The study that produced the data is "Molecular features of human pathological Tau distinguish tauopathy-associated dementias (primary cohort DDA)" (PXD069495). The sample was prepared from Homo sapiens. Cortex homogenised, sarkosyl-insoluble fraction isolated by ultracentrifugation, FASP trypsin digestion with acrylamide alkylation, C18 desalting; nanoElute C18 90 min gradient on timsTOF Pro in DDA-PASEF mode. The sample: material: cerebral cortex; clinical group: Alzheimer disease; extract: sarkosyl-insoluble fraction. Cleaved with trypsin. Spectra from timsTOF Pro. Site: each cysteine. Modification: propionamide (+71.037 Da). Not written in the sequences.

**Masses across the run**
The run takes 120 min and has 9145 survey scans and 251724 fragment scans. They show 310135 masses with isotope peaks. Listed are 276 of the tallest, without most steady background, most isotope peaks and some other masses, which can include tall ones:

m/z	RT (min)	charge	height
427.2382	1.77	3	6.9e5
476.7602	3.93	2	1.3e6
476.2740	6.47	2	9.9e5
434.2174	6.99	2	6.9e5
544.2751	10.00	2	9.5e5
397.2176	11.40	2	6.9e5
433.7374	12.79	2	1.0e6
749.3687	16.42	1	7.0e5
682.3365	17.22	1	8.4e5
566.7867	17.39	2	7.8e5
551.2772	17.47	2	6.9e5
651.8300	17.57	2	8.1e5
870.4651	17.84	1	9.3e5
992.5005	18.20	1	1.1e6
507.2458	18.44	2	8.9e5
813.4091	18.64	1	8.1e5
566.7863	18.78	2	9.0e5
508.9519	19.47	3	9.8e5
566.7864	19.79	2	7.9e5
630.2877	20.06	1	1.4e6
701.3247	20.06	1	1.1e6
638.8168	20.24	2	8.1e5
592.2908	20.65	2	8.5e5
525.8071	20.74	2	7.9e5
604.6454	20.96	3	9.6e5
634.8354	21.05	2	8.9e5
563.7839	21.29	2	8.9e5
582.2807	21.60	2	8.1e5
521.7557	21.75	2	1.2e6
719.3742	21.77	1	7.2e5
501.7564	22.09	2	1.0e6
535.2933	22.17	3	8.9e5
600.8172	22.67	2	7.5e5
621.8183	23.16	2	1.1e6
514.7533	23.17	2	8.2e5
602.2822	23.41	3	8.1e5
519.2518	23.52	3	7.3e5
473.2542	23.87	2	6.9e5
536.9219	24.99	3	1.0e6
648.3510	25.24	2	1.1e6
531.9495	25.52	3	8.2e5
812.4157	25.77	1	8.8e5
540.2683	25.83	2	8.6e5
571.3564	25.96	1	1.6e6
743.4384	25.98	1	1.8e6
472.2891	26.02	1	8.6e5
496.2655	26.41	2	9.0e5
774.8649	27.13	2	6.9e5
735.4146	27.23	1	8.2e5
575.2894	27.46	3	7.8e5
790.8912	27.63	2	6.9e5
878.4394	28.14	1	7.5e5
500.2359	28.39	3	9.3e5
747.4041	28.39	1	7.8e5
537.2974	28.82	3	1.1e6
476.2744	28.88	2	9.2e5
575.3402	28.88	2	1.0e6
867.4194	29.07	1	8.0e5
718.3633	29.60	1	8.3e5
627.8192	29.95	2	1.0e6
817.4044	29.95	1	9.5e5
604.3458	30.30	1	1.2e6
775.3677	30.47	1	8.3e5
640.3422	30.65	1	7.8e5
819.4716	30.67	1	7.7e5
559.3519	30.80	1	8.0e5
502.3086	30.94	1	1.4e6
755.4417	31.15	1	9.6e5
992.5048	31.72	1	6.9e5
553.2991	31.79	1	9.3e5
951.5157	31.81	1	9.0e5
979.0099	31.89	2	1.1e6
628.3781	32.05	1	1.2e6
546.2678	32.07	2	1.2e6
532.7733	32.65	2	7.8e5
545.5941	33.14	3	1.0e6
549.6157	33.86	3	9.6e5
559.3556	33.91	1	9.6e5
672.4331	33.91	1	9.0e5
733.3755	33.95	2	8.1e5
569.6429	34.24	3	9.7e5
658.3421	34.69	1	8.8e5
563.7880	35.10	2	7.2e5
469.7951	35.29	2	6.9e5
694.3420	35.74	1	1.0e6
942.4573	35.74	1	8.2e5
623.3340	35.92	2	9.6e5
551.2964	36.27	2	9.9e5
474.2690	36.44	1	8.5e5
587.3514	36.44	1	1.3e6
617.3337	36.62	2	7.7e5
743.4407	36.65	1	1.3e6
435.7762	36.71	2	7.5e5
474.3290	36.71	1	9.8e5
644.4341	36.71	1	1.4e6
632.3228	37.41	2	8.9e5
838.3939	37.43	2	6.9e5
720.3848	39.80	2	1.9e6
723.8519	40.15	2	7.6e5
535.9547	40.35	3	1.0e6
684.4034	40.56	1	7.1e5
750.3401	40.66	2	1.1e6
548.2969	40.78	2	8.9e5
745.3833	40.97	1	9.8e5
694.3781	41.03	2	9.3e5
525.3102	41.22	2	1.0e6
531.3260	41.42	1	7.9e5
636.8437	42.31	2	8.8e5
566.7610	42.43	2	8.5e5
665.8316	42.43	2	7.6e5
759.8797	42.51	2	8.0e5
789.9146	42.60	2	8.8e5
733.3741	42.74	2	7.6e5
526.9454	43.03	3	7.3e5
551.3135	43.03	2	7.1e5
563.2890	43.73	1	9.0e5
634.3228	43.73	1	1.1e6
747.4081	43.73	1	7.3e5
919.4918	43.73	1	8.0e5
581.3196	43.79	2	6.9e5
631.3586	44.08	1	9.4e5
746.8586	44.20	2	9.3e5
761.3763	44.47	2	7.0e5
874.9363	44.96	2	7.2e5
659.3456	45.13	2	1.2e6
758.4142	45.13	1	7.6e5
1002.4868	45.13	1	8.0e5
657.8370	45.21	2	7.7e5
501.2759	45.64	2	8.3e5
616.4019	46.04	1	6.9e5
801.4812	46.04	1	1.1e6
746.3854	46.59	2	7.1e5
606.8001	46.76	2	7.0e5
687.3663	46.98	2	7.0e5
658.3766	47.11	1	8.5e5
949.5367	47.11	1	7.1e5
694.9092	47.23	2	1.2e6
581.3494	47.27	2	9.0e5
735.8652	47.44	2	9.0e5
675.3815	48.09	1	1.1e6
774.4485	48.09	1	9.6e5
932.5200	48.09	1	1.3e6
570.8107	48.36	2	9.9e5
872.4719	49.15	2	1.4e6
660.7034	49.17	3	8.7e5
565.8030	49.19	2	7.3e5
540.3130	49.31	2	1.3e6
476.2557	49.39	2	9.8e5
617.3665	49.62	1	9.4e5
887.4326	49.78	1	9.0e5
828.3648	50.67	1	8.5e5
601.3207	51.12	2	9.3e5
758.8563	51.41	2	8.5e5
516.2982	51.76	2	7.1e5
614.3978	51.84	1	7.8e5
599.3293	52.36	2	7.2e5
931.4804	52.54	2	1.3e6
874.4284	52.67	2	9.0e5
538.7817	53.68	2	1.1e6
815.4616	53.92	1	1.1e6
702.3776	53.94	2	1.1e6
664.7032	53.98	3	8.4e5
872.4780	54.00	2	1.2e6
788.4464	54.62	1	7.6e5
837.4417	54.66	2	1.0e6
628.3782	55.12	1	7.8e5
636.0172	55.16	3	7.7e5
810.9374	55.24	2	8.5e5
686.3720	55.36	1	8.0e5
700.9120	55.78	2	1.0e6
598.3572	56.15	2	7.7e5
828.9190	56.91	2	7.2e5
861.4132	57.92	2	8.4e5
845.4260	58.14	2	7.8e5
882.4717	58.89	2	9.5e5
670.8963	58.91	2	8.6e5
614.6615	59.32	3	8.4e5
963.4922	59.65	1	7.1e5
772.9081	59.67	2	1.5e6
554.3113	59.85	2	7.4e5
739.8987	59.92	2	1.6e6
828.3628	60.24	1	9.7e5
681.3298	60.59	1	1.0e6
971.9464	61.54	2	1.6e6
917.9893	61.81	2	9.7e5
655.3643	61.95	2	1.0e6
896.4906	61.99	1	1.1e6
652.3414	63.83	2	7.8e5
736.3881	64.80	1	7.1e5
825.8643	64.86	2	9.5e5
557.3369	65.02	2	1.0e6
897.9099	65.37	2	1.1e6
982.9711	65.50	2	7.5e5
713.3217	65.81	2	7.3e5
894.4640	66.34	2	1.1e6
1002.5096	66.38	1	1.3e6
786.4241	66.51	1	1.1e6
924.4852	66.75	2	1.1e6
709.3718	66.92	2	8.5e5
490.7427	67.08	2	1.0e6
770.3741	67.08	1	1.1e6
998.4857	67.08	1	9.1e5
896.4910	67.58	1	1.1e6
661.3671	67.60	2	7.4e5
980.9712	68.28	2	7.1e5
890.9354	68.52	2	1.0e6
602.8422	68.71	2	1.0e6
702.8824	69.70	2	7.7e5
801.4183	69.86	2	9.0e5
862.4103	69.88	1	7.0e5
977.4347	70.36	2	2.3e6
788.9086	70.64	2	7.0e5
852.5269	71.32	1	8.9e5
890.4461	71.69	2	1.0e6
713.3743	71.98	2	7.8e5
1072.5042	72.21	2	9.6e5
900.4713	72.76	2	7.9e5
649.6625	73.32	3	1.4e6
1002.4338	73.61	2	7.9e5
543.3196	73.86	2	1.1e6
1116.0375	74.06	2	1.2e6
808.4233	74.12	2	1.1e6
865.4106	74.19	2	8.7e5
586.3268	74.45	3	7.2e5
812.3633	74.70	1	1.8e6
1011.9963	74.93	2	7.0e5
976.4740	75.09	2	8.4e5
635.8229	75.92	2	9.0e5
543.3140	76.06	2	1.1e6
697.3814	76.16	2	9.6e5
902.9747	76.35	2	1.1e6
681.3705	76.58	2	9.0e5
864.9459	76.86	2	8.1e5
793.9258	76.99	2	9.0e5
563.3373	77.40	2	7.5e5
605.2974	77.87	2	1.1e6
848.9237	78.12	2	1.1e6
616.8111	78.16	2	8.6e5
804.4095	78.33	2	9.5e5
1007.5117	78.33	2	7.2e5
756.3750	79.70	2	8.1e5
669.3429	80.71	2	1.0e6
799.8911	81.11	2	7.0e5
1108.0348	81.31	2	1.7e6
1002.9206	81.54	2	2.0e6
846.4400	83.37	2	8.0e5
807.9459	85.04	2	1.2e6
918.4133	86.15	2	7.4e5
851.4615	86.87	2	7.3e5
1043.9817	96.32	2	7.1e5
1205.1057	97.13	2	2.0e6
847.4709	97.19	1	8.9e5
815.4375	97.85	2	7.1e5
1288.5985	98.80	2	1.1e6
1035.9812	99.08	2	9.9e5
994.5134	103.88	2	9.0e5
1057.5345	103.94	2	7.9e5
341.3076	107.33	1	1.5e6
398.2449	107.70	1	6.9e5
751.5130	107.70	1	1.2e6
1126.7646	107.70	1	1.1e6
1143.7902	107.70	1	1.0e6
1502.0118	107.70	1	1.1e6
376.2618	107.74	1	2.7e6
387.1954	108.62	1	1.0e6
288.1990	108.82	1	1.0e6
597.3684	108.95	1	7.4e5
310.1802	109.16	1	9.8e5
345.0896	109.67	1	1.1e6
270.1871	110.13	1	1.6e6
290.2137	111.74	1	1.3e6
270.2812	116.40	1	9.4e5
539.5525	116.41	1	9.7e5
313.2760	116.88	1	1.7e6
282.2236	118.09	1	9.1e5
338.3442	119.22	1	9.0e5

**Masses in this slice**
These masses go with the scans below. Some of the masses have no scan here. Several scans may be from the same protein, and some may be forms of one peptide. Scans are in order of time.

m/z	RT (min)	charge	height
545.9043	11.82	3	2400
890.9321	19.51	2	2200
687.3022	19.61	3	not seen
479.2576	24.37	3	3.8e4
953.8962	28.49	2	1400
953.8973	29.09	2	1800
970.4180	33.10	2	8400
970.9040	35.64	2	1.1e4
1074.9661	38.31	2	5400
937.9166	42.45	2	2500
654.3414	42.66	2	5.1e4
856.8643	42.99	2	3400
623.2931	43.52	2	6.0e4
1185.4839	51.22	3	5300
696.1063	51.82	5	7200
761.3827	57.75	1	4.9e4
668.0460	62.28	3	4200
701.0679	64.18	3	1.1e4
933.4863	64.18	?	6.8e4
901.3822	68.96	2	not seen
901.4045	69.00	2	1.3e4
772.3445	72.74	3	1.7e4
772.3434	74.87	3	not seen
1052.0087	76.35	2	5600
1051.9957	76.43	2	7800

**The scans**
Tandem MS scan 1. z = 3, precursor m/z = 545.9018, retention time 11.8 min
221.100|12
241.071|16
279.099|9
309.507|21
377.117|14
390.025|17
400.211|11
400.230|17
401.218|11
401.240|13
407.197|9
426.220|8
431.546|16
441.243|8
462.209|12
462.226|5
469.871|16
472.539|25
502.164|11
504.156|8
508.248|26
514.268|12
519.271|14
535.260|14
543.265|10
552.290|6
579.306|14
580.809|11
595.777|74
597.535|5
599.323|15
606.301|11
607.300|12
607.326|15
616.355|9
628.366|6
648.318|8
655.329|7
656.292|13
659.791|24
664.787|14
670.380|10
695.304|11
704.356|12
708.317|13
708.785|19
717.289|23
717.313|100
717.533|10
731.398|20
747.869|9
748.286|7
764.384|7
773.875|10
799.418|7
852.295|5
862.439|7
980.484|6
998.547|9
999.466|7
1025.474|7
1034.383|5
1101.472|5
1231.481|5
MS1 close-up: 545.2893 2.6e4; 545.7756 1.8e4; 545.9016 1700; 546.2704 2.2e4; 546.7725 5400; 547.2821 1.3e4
Proposed sequence: AMDECTDEGGRPQR (90%)
Source protein: Laminin subunit gamma-1 (LAMC1, P11047)
Peaks accounted for: 400.211 -> y7++; 400.230 -> y3; 508.248 -> y9++; 659.791 -> y11++; 670.380 -> y6; 708.785 -> y12-NH3++; 717.313 -> y12++; 799.418 -> y7

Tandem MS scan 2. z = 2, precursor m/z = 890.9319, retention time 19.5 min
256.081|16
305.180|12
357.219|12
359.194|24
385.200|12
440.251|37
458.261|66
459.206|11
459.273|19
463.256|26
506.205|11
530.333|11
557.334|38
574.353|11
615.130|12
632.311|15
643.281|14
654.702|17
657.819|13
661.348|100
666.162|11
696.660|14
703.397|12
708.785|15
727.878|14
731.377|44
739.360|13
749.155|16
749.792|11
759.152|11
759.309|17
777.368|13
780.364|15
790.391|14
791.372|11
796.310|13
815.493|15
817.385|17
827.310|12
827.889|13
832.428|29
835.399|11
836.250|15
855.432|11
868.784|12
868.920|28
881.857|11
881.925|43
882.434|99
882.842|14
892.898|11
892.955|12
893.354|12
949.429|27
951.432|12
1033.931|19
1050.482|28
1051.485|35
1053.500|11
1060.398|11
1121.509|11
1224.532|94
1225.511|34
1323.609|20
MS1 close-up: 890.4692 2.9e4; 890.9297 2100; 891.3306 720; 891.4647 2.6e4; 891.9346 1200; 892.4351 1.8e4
Proposed sequence: TKEVVCTNCPTGTTGK (99%)
Source protein: Laminin subunit gamma-1 (LAMC1, P11047)
Peaks accounted for: 305.180 -> y3; 359.194 -> b3; 440.251 -> b4-H2O; 458.261 -> b4; 463.256 -> y5; 557.334 -> b5; 661.348 -> y7; 731.377 -> b6; 780.364 -> b14-H2O++; 817.385 -> y8-H2O; 832.428 -> b7; 835.399 -> y8; 881.925 -> prec-H2O++; 882.434 -> prec-NH3++; 949.429 -> y9; 1050.482 -> y10; 1051.485 -> y10 isotope; 1224.532 -> y11; 1323.609 -> y12

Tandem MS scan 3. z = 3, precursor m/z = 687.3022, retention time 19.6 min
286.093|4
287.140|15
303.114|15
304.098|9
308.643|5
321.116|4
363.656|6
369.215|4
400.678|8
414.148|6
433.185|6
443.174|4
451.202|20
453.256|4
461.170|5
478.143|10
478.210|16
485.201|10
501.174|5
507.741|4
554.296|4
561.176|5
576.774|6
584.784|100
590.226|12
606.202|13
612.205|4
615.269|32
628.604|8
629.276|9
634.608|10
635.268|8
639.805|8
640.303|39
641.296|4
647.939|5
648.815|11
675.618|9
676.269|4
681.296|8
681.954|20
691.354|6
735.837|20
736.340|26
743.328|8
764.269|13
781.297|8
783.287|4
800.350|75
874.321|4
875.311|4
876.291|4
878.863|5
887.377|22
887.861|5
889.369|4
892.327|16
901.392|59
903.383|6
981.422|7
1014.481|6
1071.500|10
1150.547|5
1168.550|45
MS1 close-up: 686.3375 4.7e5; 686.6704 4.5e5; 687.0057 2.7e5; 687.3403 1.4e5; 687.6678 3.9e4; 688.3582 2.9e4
Proposed sequence: TGQCECQPGITGQHCER (99%)
Source protein: Laminin subunit gamma-1 (LAMC1, P11047)
Peaks accounted for: 287.140 -> b3; 303.114 -> internal QC; 304.098 -> internal CE; 363.656 -> y5-NH3++; 369.215 -> internal PGIT; 400.678 -> y6++; 443.174 -> b4-H2O; 451.202 -> y7++; 478.143 -> internal CEC; 478.210 -> y3; 507.741 -> y8++; 554.296 -> internal PGITGQ; 584.784 -> y10++; 590.226 -> b5; 606.202 -> internal QCEC; 615.269 -> y4; 634.608 -> y15+++; 639.805 -> y11-H2O++; 640.303 -> y11-NH3++; 648.815 -> y11++; 681.296 -> prec-H2O+++; 735.837 -> y12++; 736.340 -> y12++ isotope; 743.328 -> y5; 764.269 -> b6; 800.350 -> y6; 874.321 -> b7-H2O; 875.311 -> b7-NH3; 878.863 -> b15++; 887.377 -> y14++; 892.327 -> b7; 901.392 -> y7; 1014.481 -> y8; 1071.500 -> y9; 1150.547 -> y10-H2O; 1168.550 -> y10

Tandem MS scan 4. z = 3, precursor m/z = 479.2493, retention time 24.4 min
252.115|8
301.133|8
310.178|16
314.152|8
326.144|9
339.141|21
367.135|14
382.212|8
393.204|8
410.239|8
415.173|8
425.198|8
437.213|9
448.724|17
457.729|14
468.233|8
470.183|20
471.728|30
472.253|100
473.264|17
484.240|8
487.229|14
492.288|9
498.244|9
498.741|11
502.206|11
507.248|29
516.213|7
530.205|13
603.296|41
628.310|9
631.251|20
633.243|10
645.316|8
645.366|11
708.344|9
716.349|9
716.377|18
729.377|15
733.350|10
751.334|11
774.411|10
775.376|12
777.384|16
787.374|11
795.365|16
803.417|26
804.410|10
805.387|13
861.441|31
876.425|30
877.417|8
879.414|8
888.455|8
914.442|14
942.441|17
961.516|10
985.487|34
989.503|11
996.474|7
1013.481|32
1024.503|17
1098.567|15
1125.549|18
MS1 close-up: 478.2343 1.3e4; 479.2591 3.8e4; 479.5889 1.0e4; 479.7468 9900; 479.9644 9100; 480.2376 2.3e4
Proposed sequence: HTSRPESFAIYK (98%)
Source protein: Laminin subunit gamma-1 (LAMC1, P11047) (or a close relative)
Peaks accounted for: 310.178 -> y2; 326.144 -> b3; 471.728 -> b8++; 498.244 -> b9-H2O++; 498.741 -> b9-H2O++ isotope; 507.248 -> b9++; 645.316 -> b11++; 708.344 -> b6; 795.365 -> b7; 942.441 -> b8; 985.487 -> a9; 1013.481 -> b9

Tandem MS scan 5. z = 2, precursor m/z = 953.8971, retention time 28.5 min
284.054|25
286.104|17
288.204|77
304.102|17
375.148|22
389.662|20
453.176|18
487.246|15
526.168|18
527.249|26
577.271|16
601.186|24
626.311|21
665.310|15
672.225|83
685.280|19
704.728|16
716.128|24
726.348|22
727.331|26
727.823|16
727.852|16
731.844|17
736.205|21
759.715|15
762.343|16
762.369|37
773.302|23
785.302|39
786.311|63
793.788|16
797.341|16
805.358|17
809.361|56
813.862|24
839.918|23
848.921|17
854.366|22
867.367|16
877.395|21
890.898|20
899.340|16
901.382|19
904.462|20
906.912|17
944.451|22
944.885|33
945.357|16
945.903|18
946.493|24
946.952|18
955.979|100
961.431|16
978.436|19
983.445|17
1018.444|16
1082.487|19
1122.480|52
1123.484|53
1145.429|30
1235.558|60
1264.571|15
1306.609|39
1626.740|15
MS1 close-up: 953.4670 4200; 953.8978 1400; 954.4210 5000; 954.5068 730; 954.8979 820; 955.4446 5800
Proposed sequence: CDCHALGSTN[Deamidated]GQCDIR (99%)
Source protein: Laminin subunit gamma-1 (LAMC1, P11047)
Peaks accounted for: 288.204 -> y2; 577.271 -> y4; 601.186 -> b4; 672.225 -> b5; 762.369 -> y6; 785.302 -> b6; 809.361 -> y14++; 877.395 -> y7; 944.885 -> prec-H2O++; 978.436 -> y8; 1122.480 -> y10; 1123.484 -> y10 isotope; 1145.429 -> b10; 1235.558 -> y11; 1306.609 -> y12

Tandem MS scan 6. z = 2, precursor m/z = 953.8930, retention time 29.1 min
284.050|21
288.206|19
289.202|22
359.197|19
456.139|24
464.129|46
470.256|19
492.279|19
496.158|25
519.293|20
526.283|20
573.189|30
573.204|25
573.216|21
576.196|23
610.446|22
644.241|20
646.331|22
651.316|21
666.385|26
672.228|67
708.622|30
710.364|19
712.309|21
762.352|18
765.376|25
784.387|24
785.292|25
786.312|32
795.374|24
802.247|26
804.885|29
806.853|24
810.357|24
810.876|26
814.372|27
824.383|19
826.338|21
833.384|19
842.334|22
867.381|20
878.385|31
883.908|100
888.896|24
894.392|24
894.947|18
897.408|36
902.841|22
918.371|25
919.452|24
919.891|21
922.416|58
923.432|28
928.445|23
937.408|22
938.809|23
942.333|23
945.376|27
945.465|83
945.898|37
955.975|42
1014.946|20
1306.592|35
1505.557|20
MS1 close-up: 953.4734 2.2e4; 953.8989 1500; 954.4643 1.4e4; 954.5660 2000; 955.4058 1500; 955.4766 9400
Proposed sequence: CDCHALGSTN[Deamidated]GQCDIR (30%)
Source protein: Laminin subunit gamma-1 (LAMC1, P11047), if the peptide is right
Peaks accounted for: 288.206 -> y2; 464.129 -> b3; 573.216 -> b10++; 672.228 -> b5; 762.352 -> y6; 785.292 -> b6; 842.334 -> b7; 945.376 -> prec-NH3++; 1306.592 -> y12

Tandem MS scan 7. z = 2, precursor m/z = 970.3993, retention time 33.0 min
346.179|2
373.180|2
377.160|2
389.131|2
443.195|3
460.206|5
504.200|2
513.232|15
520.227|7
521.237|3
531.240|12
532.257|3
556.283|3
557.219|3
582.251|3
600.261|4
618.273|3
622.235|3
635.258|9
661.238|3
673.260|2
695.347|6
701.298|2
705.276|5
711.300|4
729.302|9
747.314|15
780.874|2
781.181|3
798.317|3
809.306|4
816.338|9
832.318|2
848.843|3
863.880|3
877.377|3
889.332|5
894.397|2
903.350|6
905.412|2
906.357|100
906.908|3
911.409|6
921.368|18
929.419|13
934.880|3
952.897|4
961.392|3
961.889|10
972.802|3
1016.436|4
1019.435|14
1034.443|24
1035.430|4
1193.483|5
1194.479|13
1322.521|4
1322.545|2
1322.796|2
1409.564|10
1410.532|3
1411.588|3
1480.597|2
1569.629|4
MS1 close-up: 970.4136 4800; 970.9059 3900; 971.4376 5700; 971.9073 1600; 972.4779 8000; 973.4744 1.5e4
Proposed sequence: ATAESASECLPCDCNGR (99%)
Source protein: Laminin subunit gamma-1 (LAMC1, P11047)
Peaks accounted for: 346.179 -> y3; 460.206 -> b5; 513.232 -> b6-H2O; 520.227 -> y4; 531.240 -> b6; 600.261 -> b7-H2O; 618.273 -> b7; 635.258 -> y5; 705.276 -> y11++; 729.302 -> b8-H2O; 747.314 -> b8; 809.306 -> y6; 848.843 -> y14++; 889.332 -> y7-NH3; 903.350 -> b9-H2O; 906.357 -> y7; 921.368 -> b9; 934.880 -> y16++; 961.392 -> prec-H2O++; 961.889 -> prec-NH3++; 1016.436 -> b10-H2O; 1019.435 -> y8; 1034.443 -> b10; 1193.483 -> y9; 1322.521 -> y10; 1409.564 -> y11; 1480.597 -> y12

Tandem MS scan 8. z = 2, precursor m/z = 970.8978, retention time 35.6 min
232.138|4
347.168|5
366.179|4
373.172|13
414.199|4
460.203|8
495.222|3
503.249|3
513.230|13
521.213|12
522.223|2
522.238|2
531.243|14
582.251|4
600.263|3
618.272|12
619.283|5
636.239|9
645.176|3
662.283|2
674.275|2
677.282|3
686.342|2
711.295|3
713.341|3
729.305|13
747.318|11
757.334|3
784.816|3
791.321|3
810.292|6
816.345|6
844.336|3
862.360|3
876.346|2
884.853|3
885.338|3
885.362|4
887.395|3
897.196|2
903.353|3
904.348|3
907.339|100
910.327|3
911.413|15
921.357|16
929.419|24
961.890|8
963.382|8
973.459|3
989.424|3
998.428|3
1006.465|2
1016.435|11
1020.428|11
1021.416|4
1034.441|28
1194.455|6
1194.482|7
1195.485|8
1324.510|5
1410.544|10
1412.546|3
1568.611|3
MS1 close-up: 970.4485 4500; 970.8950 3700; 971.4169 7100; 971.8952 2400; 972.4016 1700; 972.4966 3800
Relative to scan 7, this peptide measures about 1.00 Da heavier. Recurring here: that scan's b5, b6, b7, b8, b9 and b10. Moved by the same mass: scan 7's y3 to 347.168, y4 to 521.213, y5 to 636.239, y6 to 810.292, y7 to 907.339.
Proposed sequence: ATAESASECLPCDCN[Deamidated]GR (75%); or ATAESASECLPCDCNGR[Deamidated] (25%)
Source protein: Laminin subunit gamma-1 (LAMC1, P11047)
Fragments explained for the first candidate: 232.138 -> y2; 347.168 -> y3; 373.172 -> b4; 460.203 -> b5; 503.249 -> a6; 513.230 -> b6-H2O; 521.213 -> y4; 531.243 -> b6; 600.263 -> b7-H2O; 618.272 -> b7; 636.239 -> y5; 729.305 -> b8-H2O; 747.318 -> b8; 784.816 -> y13++; 810.292 -> y6; 876.346 -> y15-NH3++; 884.853 -> y15++; 885.362 -> y15++ isotope; 903.353 -> b9-H2O; 907.339 -> y7; 921.357 -> b9; 961.890 -> prec-H2O++; 1016.435 -> b10-H2O; 1020.428 -> y8; 1034.441 -> b10; 1194.482 -> y9; 1195.485 -> y9 isotope; 1410.544 -> y11; 1568.611 -> y13

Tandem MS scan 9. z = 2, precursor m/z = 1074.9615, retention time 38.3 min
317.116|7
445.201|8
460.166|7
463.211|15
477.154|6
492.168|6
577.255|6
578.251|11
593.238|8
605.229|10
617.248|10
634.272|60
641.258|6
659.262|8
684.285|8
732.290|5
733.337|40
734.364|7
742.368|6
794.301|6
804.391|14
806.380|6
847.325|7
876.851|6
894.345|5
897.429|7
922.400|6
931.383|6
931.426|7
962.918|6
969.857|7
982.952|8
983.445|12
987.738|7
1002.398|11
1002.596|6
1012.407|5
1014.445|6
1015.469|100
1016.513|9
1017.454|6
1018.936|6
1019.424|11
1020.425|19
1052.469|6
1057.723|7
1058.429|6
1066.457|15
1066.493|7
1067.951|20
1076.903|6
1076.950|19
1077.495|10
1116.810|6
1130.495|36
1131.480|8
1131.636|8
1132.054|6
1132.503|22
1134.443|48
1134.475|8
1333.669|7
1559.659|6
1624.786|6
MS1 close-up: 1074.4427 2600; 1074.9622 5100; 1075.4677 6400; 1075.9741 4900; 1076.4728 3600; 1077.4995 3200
Proposed sequence: LCQCSDNIDPNAVGNCNR (99%)
Source protein: Laminin subunit gamma-1 (LAMC1, P11047)
Peaks accounted for: 463.211 -> y3; 477.154 -> internal CQC; 577.255 -> y4; 617.248 -> y5-NH3; 634.272 -> y5; 659.262 -> b5-H2O; 733.337 -> y6; 804.391 -> y7; 922.400 -> y16-H2O++; 931.383 -> y16++; 1002.398 -> b8-NH3; 1015.469 -> y9; 1019.424 -> b8; 1066.457 -> prec-NH3++; 1130.495 -> y10; 1134.443 -> b9; 1559.659 -> y14

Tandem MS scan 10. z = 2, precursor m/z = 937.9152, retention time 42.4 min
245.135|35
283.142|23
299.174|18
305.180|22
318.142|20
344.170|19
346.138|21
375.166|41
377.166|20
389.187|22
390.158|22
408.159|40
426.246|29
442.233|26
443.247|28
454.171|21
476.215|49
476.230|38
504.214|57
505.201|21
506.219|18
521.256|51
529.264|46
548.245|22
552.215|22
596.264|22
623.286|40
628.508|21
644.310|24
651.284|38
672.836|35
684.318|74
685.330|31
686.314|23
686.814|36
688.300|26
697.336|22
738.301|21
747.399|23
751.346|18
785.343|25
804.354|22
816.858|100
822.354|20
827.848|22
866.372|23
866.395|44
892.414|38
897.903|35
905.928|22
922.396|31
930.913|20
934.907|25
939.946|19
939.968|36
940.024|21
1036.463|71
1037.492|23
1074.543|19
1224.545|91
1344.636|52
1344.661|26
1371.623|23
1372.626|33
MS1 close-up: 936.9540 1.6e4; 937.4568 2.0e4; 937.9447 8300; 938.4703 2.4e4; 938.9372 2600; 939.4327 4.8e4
Proposed sequence: SGVMEFSTSGHAYTDTGK (99%)
Source protein: a variant or close relative of Non-selective voltage-gated ion channel VDAC3 (VDAC3, Q9Y277)
Peaks accounted for: 305.180 -> y3; 375.166 -> b4; 408.159 -> internal MEF; 476.215 -> a5; 504.214 -> b5; 521.256 -> y5; 596.264 -> b12++; 623.286 -> a6; 651.284 -> b6; 684.318 -> y6; 686.314 -> y13++; 686.814 -> y13++ isotope; 738.301 -> b7; 892.414 -> y8; 1036.463 -> y10; 1224.545 -> y12; 1371.623 -> y13; 1372.626 -> y13 isotope

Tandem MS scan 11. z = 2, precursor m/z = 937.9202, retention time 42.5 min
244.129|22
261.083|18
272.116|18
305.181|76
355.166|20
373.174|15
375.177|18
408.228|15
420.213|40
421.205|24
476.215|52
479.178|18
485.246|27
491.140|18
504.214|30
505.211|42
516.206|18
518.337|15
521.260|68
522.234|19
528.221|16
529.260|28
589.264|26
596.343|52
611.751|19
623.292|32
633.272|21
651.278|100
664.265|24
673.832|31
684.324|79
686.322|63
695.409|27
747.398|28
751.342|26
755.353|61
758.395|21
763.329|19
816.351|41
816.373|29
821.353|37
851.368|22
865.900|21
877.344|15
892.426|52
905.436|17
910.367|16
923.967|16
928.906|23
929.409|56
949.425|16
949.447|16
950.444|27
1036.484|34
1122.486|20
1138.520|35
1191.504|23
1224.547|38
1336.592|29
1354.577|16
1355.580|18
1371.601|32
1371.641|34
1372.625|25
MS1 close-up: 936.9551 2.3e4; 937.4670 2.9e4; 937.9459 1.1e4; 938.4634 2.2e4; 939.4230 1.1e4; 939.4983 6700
The same precursor as scan 10 and at about the same time. The peaks in common include that scan's y3, y5, y6, y8, y10, y12, y13 and y13++.
Proposed sequence: SGVMEFSTSGHAYTDTGK (99%)
Source protein: a variant or close relative of Non-selective voltage-gated ion channel VDAC3 (VDAC3, Q9Y277)
Peaks accounted for: 244.129 -> b3; 305.181 -> y3; 375.177 -> b4; 420.213 -> y4; 476.215 -> a5; 504.214 -> b5; 521.260 -> y5; 623.292 -> a6; 633.272 -> b6-H2O; 651.278 -> b6; 684.324 -> y6; 686.322 -> y13++; 755.353 -> y7; 816.351 -> y15++; 821.353 -> b8-H2O; 865.900 -> y16++; 892.426 -> y8; 928.906 -> prec-H2O++; 929.409 -> prec-NH3++; 949.447 -> y9; 1036.484 -> y10; 1191.504 -> b12; 1224.547 -> y12; 1354.577 -> b13; 1355.580 -> b13 isotope; 1371.601 -> y13

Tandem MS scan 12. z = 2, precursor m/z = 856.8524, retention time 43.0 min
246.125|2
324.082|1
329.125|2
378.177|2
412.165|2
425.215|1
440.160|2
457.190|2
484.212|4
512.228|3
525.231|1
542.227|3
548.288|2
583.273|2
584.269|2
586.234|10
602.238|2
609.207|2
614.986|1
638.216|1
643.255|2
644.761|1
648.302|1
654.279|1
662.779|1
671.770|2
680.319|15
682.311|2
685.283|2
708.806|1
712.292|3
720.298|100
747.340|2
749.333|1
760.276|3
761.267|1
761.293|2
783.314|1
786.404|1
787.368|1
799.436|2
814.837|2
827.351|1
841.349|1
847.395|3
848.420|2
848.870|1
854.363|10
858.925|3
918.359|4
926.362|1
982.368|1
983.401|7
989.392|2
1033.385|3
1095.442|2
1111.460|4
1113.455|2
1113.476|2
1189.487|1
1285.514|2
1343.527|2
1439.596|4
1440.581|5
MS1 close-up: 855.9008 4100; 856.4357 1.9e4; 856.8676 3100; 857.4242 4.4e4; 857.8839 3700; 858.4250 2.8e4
Proposed sequence: SWPGCQECPACYR (99%)
Source protein: Laminin subunit gamma-1 (LAMC1, P11047)
Peaks accounted for: 246.125 -> a2; 329.125 -> internal PGC; 457.190 -> internal PGCQ; 512.228 -> y3; 583.273 -> y4; 602.238 -> b5; 643.255 -> y9++; 671.770 -> y10++; 680.319 -> y5; 712.292 -> b6-H2O; 720.298 -> y11++; 760.276 -> internal PGCQEC; 854.363 -> y6; 983.401 -> y7; 1033.385 -> b8; 1111.460 -> y8; 1285.514 -> y9; 1439.596 -> y11

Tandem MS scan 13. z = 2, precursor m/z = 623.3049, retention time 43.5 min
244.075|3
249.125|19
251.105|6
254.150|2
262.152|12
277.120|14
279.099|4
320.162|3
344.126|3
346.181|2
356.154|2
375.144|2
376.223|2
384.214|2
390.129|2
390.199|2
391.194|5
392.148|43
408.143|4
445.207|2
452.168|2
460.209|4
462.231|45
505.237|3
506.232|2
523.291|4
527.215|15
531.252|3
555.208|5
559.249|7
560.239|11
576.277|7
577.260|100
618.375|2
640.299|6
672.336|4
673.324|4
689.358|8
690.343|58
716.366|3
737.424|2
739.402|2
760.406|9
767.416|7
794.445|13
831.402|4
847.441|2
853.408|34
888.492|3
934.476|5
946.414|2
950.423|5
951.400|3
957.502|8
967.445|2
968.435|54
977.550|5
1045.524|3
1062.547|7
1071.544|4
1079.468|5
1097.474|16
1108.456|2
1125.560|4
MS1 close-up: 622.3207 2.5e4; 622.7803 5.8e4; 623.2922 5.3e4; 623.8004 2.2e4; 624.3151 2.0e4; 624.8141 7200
Proposed sequence: CNYGLTFTQK (75%)
Source protein: Non-selective voltage-gated ion channel VDAC3 (VDAC3, Q9Y277), if the peptide is right
Peaks accounted for: 376.223 -> y3; 452.168 -> b3; 523.291 -> y4; 737.424 -> y6; 794.445 -> y7; 957.502 -> y8; 1071.544 -> y9

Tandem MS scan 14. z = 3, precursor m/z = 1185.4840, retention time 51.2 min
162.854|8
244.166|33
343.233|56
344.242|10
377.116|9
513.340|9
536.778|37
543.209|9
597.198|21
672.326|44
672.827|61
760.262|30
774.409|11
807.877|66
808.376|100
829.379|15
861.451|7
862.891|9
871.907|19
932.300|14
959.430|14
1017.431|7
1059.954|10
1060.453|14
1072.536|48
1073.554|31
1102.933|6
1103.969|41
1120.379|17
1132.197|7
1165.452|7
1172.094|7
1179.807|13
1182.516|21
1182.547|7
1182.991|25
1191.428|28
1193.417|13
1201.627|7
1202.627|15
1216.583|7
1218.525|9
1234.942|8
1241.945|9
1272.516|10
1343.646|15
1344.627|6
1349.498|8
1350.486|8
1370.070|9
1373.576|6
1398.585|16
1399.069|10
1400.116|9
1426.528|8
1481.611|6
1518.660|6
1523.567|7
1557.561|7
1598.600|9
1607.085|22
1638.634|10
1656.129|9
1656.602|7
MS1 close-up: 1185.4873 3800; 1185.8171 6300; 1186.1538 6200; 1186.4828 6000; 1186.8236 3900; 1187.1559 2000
Proposed sequence: CSDGYYGDSTAGTSSDCQPCPCPGGSSCAVVPK (99%)
Source protein: Laminin subunit gamma-1 (LAMC1, P11047)
Peaks accounted for: 244.166 -> y2; 343.233 -> y3; 377.116 -> b3; 513.340 -> y5; 536.778 -> y11++; 543.209 -> internal PCPC; 597.198 -> b5; 672.326 -> y13++; 672.827 -> y13++ isotope; 760.262 -> b6; 807.877 -> y15++; 808.376 -> y15++ isotope; 861.451 -> y8; 871.907 -> y16++; 1059.954 -> y19++; 1060.453 -> y19++ isotope; 1179.807 -> prec-NH3+++; 1182.516 -> y22++; 1191.428 -> b11; 1343.646 -> y13; 1349.498 -> b13; 1523.567 -> b15

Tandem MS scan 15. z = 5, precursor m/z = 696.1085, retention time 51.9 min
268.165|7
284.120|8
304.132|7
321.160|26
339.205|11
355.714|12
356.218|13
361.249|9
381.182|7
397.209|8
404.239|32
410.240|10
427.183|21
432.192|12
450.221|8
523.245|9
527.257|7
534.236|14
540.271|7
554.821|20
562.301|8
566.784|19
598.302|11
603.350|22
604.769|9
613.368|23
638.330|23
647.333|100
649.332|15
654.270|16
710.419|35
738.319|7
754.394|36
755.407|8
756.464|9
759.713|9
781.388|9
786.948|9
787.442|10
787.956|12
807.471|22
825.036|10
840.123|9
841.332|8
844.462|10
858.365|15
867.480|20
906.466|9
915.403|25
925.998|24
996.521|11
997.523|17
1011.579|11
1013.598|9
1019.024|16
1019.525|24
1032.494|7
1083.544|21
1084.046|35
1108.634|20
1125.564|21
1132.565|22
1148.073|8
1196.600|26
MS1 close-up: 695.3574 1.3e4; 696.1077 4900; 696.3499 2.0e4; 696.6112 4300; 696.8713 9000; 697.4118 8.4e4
Proposed sequence: CEVNHFGFGPEGCKPCDCHPEGSLSLQCK (90%)
Source protein: Laminin subunit gamma-1 (LAMC1, P11047)
Peaks accounted for: 304.132 -> y2-NH3; 321.160 -> y2; 432.192 -> y3-NH3; 562.301 -> y4; 566.784 -> y10++; 649.332 -> y5; 654.270 -> b5; 841.332 -> b7-NH3; 858.365 -> b7; 906.466 -> y8; 915.403 -> y15++; 1132.565 -> y10

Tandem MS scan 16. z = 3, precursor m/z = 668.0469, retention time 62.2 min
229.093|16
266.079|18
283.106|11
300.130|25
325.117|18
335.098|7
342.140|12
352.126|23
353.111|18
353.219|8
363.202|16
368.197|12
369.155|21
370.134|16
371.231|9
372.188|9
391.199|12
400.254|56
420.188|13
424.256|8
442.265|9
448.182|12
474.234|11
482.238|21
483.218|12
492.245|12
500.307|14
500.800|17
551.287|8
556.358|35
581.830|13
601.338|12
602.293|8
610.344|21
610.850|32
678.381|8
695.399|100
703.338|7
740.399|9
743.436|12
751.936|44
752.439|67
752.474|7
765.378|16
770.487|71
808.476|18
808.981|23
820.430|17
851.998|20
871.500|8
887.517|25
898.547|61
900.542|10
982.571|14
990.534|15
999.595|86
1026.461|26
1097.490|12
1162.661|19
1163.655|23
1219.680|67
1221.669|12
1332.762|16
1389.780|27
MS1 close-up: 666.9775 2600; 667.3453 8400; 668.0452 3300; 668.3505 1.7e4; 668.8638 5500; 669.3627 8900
Proposed sequence: NNASLIGLGYTQTLRPGVK (99%)
Source protein: Non-selective voltage-gated ion channel VDAC3 (VDAC3, Q9Y277)
Peaks accounted for: 229.093 -> b2; 283.106 -> b3-NH3; 300.130 -> b3; 369.155 -> b4-H2O; 370.134 -> b4-NH3; 371.231 -> internal SLIG; 391.199 -> internal GLGY; 400.254 -> y4; 482.238 -> b5-H2O; 483.218 -> b5-NH3; 500.307 -> y9++; 556.358 -> y5; 581.830 -> y10++; 601.338 -> y11-H2O++; 610.344 -> y11++; 695.399 -> y13++; 743.436 -> y14-NH3++; 751.936 -> y14++; 752.439 -> y14++ isotope; 752.474 -> y7-H2O; 770.487 -> y7; 808.476 -> y15++; 808.981 -> y15++ isotope; 851.998 -> y16++; 887.517 -> y17++; 898.547 -> y8; 982.571 -> y9-NH3; 999.595 -> y9; 1162.661 -> y10; 1163.655 -> y10 isotope; 1219.680 -> y11; 1332.762 -> y12; 1389.780 -> y13

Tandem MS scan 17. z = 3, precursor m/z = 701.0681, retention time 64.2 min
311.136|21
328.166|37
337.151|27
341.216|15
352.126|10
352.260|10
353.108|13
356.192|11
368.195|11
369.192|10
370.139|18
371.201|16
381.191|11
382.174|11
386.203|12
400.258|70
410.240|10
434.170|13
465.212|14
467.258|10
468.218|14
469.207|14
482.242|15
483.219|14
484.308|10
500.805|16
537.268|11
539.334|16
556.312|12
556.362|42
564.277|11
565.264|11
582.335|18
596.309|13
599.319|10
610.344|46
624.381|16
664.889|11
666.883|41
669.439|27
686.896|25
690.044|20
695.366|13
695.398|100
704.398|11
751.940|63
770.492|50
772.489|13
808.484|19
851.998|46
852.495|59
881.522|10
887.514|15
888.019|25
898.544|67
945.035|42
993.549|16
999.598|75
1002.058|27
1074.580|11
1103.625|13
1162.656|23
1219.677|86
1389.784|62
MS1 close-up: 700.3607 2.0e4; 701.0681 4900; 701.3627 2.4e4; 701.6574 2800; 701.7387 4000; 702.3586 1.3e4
Against scan 16, this peptide measures about 99.06 Da heavier. Recurring here: scan 16's y11, y11++, y13, y13++, y14++, y15++, y16++ and y17++. Moved by the same mass: that scan's b2 to 328.166 (b3 here).
Proposed sequence: VNNASLIGLGYTQTLRPGVK (99%)
Source protein: Non-selective voltage-gated ion channel VDAC3 (VDAC3, Q9Y277)
Peaks accounted for: 311.136 -> b3-NH3; 328.166 -> b3; 341.216 -> internal IGLG; 381.191 -> b4-H2O; 382.174 -> b4-NH3; 386.203 -> internal NASL; 400.258 -> y4; 468.218 -> b5-H2O; 469.207 -> b5-NH3; 539.334 -> y5-NH3; 556.362 -> y5; 599.319 -> b6; 610.344 -> y11++; 666.883 -> y12++; 669.439 -> y6; 686.896 -> y13-NH3++; 695.366 -> b7-NH3; 695.398 -> y13++; 751.940 -> y14++; 770.492 -> y7; 808.484 -> y15++; 851.998 -> y16++; 852.495 -> y16++ isotope; 881.522 -> y8-NH3; 887.514 -> y17++; 888.019 -> y17++ isotope; 898.544 -> y8; 999.598 -> y9; 1162.656 -> y10; 1219.677 -> y11; 1389.784 -> y13

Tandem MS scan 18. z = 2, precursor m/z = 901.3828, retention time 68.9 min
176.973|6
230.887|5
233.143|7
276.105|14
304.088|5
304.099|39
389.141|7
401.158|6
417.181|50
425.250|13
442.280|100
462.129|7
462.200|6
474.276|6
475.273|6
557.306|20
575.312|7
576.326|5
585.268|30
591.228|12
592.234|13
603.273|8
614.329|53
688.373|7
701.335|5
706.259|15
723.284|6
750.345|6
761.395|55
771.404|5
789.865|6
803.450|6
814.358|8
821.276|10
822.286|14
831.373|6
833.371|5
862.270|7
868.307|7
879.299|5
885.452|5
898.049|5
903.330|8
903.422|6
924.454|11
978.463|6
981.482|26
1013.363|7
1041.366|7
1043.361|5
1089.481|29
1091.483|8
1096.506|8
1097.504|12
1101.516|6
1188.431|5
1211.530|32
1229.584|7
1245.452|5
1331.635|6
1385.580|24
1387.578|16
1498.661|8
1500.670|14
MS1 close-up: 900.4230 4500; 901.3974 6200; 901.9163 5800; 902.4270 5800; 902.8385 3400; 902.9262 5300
Proposed sequence: CELCDDGYFGDPLGR (99%)
Source protein: Laminin subunit gamma-1 (LAMC1, P11047)
Peaks accounted for: 276.105 -> a2; 304.099 -> b2; 417.181 -> b3; 425.250 -> y4-NH3; 442.280 -> y4; 462.129 -> internal CDDG; 557.306 -> y5; 591.228 -> b4; 614.329 -> y6; 706.259 -> b5; 761.395 -> y7; 814.358 -> y14++; 821.276 -> b6; 924.454 -> y8; 981.482 -> y9; 1041.366 -> b8; 1096.506 -> y10; 1188.431 -> b9; 1211.530 -> y11; 1245.452 -> b10; 1385.580 -> y12; 1498.661 -> y13

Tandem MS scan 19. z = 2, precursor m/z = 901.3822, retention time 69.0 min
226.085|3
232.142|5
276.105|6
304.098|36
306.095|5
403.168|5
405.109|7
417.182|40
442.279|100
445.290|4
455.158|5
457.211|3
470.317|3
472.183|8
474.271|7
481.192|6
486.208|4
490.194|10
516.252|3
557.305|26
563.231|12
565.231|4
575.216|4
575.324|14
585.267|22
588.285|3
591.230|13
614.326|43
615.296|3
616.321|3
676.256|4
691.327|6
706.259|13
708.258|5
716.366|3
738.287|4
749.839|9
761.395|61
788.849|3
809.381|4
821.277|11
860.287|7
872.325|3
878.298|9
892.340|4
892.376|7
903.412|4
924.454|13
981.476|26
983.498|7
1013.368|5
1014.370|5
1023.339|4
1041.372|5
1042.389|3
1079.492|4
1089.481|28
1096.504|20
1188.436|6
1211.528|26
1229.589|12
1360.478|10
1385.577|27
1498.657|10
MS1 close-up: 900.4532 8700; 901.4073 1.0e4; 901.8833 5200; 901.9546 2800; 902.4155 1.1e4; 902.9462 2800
The same precursor as scan 18 and at about the same time. Recurring here: that scan's y6, y7, y8, y9, y10, y11, y12 and y13.
Proposed sequence: CELCDDGYFGDPLGR (99%)
Source protein: Laminin subunit gamma-1 (LAMC1, P11047)
Peaks accounted for: 232.142 -> y2; 276.105 -> a2; 304.098 -> b2; 403.168 -> internal LCD; 405.109 -> internal CDD; 417.182 -> b3; 442.279 -> y4; 557.305 -> y5; 563.231 -> a4; 591.230 -> b4; 614.326 -> y6; 706.259 -> b5; 749.839 -> y13++; 761.395 -> y7; 821.277 -> b6; 860.287 -> b7-H2O; 878.298 -> b7; 892.376 -> prec-H2O++; 924.454 -> y8; 981.476 -> y9; 1013.368 -> a8; 1014.370 -> a8 isotope; 1023.339 -> b8-H2O; 1041.372 -> b8; 1079.492 -> y10-NH3; 1096.504 -> y10; 1188.436 -> b9; 1211.528 -> y11; 1360.478 -> b11; 1385.577 -> y12; 1498.657 -> y13

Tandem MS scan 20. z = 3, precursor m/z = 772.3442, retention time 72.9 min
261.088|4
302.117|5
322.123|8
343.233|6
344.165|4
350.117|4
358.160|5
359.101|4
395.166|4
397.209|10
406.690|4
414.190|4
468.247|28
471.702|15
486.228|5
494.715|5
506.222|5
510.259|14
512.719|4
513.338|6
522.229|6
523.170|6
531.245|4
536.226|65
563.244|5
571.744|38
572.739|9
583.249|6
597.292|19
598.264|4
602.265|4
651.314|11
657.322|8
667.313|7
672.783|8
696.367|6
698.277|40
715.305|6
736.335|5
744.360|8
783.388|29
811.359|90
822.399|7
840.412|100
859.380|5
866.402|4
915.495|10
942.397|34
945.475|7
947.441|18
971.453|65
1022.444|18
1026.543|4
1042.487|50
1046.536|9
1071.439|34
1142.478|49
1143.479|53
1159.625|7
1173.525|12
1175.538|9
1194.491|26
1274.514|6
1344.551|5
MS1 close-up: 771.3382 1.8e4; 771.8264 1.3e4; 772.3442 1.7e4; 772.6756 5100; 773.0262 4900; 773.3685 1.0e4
Proposed sequence: LEDFYRFSWEDGM[Oxidation]TNGFGK (90%)
Source protein: Isoform 2 of Bromodomain and PHD finger-containing protein 3 (BRPF3, Q9ULD4-2)
Peaks accounted for: 358.160 -> b3; 414.190 -> y8++; 471.702 -> y9++; 486.228 -> b7++; 536.226 -> y10++; 672.783 -> y12++; 942.397 -> y9; 971.453 -> b7; 1071.439 -> y10; 1344.551 -> y12

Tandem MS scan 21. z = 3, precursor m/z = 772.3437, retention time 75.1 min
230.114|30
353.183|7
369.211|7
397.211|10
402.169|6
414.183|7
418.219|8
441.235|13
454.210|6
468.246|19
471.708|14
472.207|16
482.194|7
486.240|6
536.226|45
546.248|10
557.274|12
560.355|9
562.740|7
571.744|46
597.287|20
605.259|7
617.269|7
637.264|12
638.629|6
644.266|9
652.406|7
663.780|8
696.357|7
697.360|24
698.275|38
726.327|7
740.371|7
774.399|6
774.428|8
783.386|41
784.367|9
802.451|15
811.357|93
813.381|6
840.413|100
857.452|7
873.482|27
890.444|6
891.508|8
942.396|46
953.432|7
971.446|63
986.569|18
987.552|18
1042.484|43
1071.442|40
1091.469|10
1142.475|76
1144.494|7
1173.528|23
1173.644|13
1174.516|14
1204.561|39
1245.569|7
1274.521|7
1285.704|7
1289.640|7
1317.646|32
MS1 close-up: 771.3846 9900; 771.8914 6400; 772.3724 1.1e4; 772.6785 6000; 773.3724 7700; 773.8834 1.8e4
Same precursor as scan 20, but 2 min later. Shared peaks include scan 20's b7, b7++, y8++, y9, y9++, y10 and y10++.
Proposed sequence: LEDFYRFSWEDGM[Oxidation]TNGFGK (60%)
Source protein: Isoform 2 of Bromodomain and PHD finger-containing protein 3 (BRPF3, Q9ULD4-2), if the peptide is right
Peaks accounted for: 414.183 -> y8++; 471.708 -> y9++; 472.207 -> y9++ isotope; 486.240 -> b7++; 536.226 -> y10++; 663.780 -> y12-H2O++; 942.396 -> y9; 971.446 -> b7; 1071.442 -> y10

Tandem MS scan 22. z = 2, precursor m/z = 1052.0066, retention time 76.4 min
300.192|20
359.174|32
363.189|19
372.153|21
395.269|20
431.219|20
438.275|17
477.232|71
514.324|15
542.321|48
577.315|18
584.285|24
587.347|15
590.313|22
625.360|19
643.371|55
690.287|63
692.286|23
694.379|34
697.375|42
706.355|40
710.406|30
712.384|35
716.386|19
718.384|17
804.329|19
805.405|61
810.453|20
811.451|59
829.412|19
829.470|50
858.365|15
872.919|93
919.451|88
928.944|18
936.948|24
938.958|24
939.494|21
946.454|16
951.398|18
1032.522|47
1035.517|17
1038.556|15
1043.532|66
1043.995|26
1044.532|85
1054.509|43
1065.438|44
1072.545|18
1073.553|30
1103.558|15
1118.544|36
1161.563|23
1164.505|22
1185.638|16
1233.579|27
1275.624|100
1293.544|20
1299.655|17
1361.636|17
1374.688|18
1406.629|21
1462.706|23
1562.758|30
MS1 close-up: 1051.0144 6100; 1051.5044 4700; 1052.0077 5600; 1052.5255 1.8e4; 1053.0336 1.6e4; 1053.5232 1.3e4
Proposed sequence: VMQPQILEVNFNPDCER (99%)
Source protein: Tubulin--tyrosine ligase-like protein 12 (TTLL12, Q14166)
Peaks accounted for: 359.174 -> b3; 584.285 -> b5; 690.287 -> y5; 697.375 -> b6; 804.329 -> y6; 810.453 -> b7; 872.919 -> y14++; 936.948 -> y15++; 939.494 -> b8; 951.398 -> y7; 1038.556 -> b9; 1065.438 -> y8; 1164.505 -> y9; 1293.544 -> y10; 1406.629 -> y11
Probably co-isolated: VLSLETSVNELNSQLNESK [z=2] - 300.192 -> b3; 363.189 -> y3; 477.232 -> y4; 542.321 -> b5; 590.313 -> y5; 805.405 -> y7; 829.470 -> b8; 919.451 -> y8; 1072.545 -> b10; 1185.638 -> b11; 1275.624 -> y11; 1374.688 -> y12; 1562.758 -> y14

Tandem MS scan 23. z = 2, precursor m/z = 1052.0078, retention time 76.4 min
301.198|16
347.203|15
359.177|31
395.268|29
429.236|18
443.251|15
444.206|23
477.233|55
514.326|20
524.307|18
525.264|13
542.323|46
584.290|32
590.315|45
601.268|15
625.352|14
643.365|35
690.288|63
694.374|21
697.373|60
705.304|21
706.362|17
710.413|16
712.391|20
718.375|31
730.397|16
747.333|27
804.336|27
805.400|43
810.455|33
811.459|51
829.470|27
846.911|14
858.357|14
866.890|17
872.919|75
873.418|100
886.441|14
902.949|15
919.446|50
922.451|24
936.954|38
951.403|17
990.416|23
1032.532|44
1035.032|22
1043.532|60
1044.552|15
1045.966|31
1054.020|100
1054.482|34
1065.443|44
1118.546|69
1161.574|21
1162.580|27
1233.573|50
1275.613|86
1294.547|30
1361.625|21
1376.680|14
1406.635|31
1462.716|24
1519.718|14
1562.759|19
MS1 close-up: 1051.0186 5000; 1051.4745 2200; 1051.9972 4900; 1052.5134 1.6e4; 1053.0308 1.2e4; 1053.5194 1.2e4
Same precursor as scan 22 and at about the same time. Shared peaks include that scan's b7, y5, y6, y7, y8, y11, y14++ and y15++.
Proposed sequence: VMQPQILEVNFNPDCER (99%)
Source protein: Tubulin--tyrosine ligase-like protein 12 (TTLL12, Q14166)
Peaks accounted for: 359.177 -> b3; 584.290 -> b5; 690.288 -> y5; 697.373 -> b6; 804.336 -> y6; 810.455 -> b7; 872.919 -> y14++; 873.418 -> y14++ isotope; 936.954 -> y15++; 951.403 -> y7; 1065.443 -> y8; 1406.635 -> y11; 1519.718 -> y12
Probably co-isolated: VLSLETSVNELNSQLNESK [z=2] - 477.233 -> y4; 542.323 -> b5; 590.315 -> y5; 643.365 -> b6; 718.375 -> y6; 730.397 -> b7; 829.470 -> b8; 919.446 -> y8; 1032.532 -> y9; 1161.574 -> y10; 1275.613 -> y11

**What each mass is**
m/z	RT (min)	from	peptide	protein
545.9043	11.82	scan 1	AMDECTDEGGRPQR	LAMC1
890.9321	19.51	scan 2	TKEVVCTNCPTGTTGK	LAMC1
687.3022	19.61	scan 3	TGQCECQPGITGQHCER	LAMC1
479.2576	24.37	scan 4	HTSRPESFAIYK	LAMC1 (or a close relative)
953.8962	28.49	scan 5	CDCHALGSTN[Deamidated]GQCDIR	LAMC1
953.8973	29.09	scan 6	CDCHALGSTN[Deamidated]GQCDIR (only a guess)	LAMC1, if the peptide is right
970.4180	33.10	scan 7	ATAESASECLPCDCNGR	LAMC1
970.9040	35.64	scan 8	ATAESASECLPCDCN[Deamidated]GR (site uncertain)	LAMC1
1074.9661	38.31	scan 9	LCQCSDNIDPNAVGNCNR	LAMC1
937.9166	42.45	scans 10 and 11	SGVMEFSTSGHAYTDTGK	a variant or close relative of VDAC3
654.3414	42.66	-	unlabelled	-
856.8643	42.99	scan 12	SWPGCQECPACYR	LAMC1
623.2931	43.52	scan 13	CNYGLTFTQK (uncertain)	VDAC3, if the peptide is right
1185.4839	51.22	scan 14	CSDGYYGDSTAGTSSDCQPCPCPGGSSCAVVPK	LAMC1
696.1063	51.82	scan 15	CEVNHFGFGPEGCKPCDCHPEGSLSLQCK	LAMC1
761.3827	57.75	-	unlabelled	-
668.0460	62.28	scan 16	NNASLIGLGYTQTLRPGVK	VDAC3
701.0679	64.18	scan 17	VNNASLIGLGYTQTLRPGVK	VDAC3
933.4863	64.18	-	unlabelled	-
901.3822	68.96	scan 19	CELCDDGYFGDPLGR	LAMC1
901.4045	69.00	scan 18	CELCDDGYFGDPLGR	LAMC1
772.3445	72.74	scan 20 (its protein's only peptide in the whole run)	LEDFYRFSWEDGM[Oxidation]TNGFGK	BRPF3 (rests on one peptide)
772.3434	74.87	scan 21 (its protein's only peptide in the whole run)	LEDFYRFSWEDGM[Oxidation]TNGFGK (uncertain)	BRPF3, if the peptide is right (rests on one peptide)
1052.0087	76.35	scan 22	VMQPQILEVNFNPDCER	TTLL12
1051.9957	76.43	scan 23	VMQPQILEVNFNPDCER	TTLL12

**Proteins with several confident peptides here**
- Scans 1, 2, 3, 4, 5, 7, 8, 9, 12, 14, 15, 18 and 19: 11 peptides of Laminin subunit gamma-1 (LAMC1, P11047). These scans cover residues 36-49, 153-164, 331-347, 754-802, 804-818, 827-844, 935-996 and 1024-1036 of its 1609 residues. 1 of the peptides could also come from a close relative. Scan 6 may belong here too.
- Scans 10, 11, 16 and 17: 3 peptides of Non-selective voltage-gated ion channel VDAC3 (VDAC3, Q9Y277) or of its close relatives. Scan 13 may belong here too.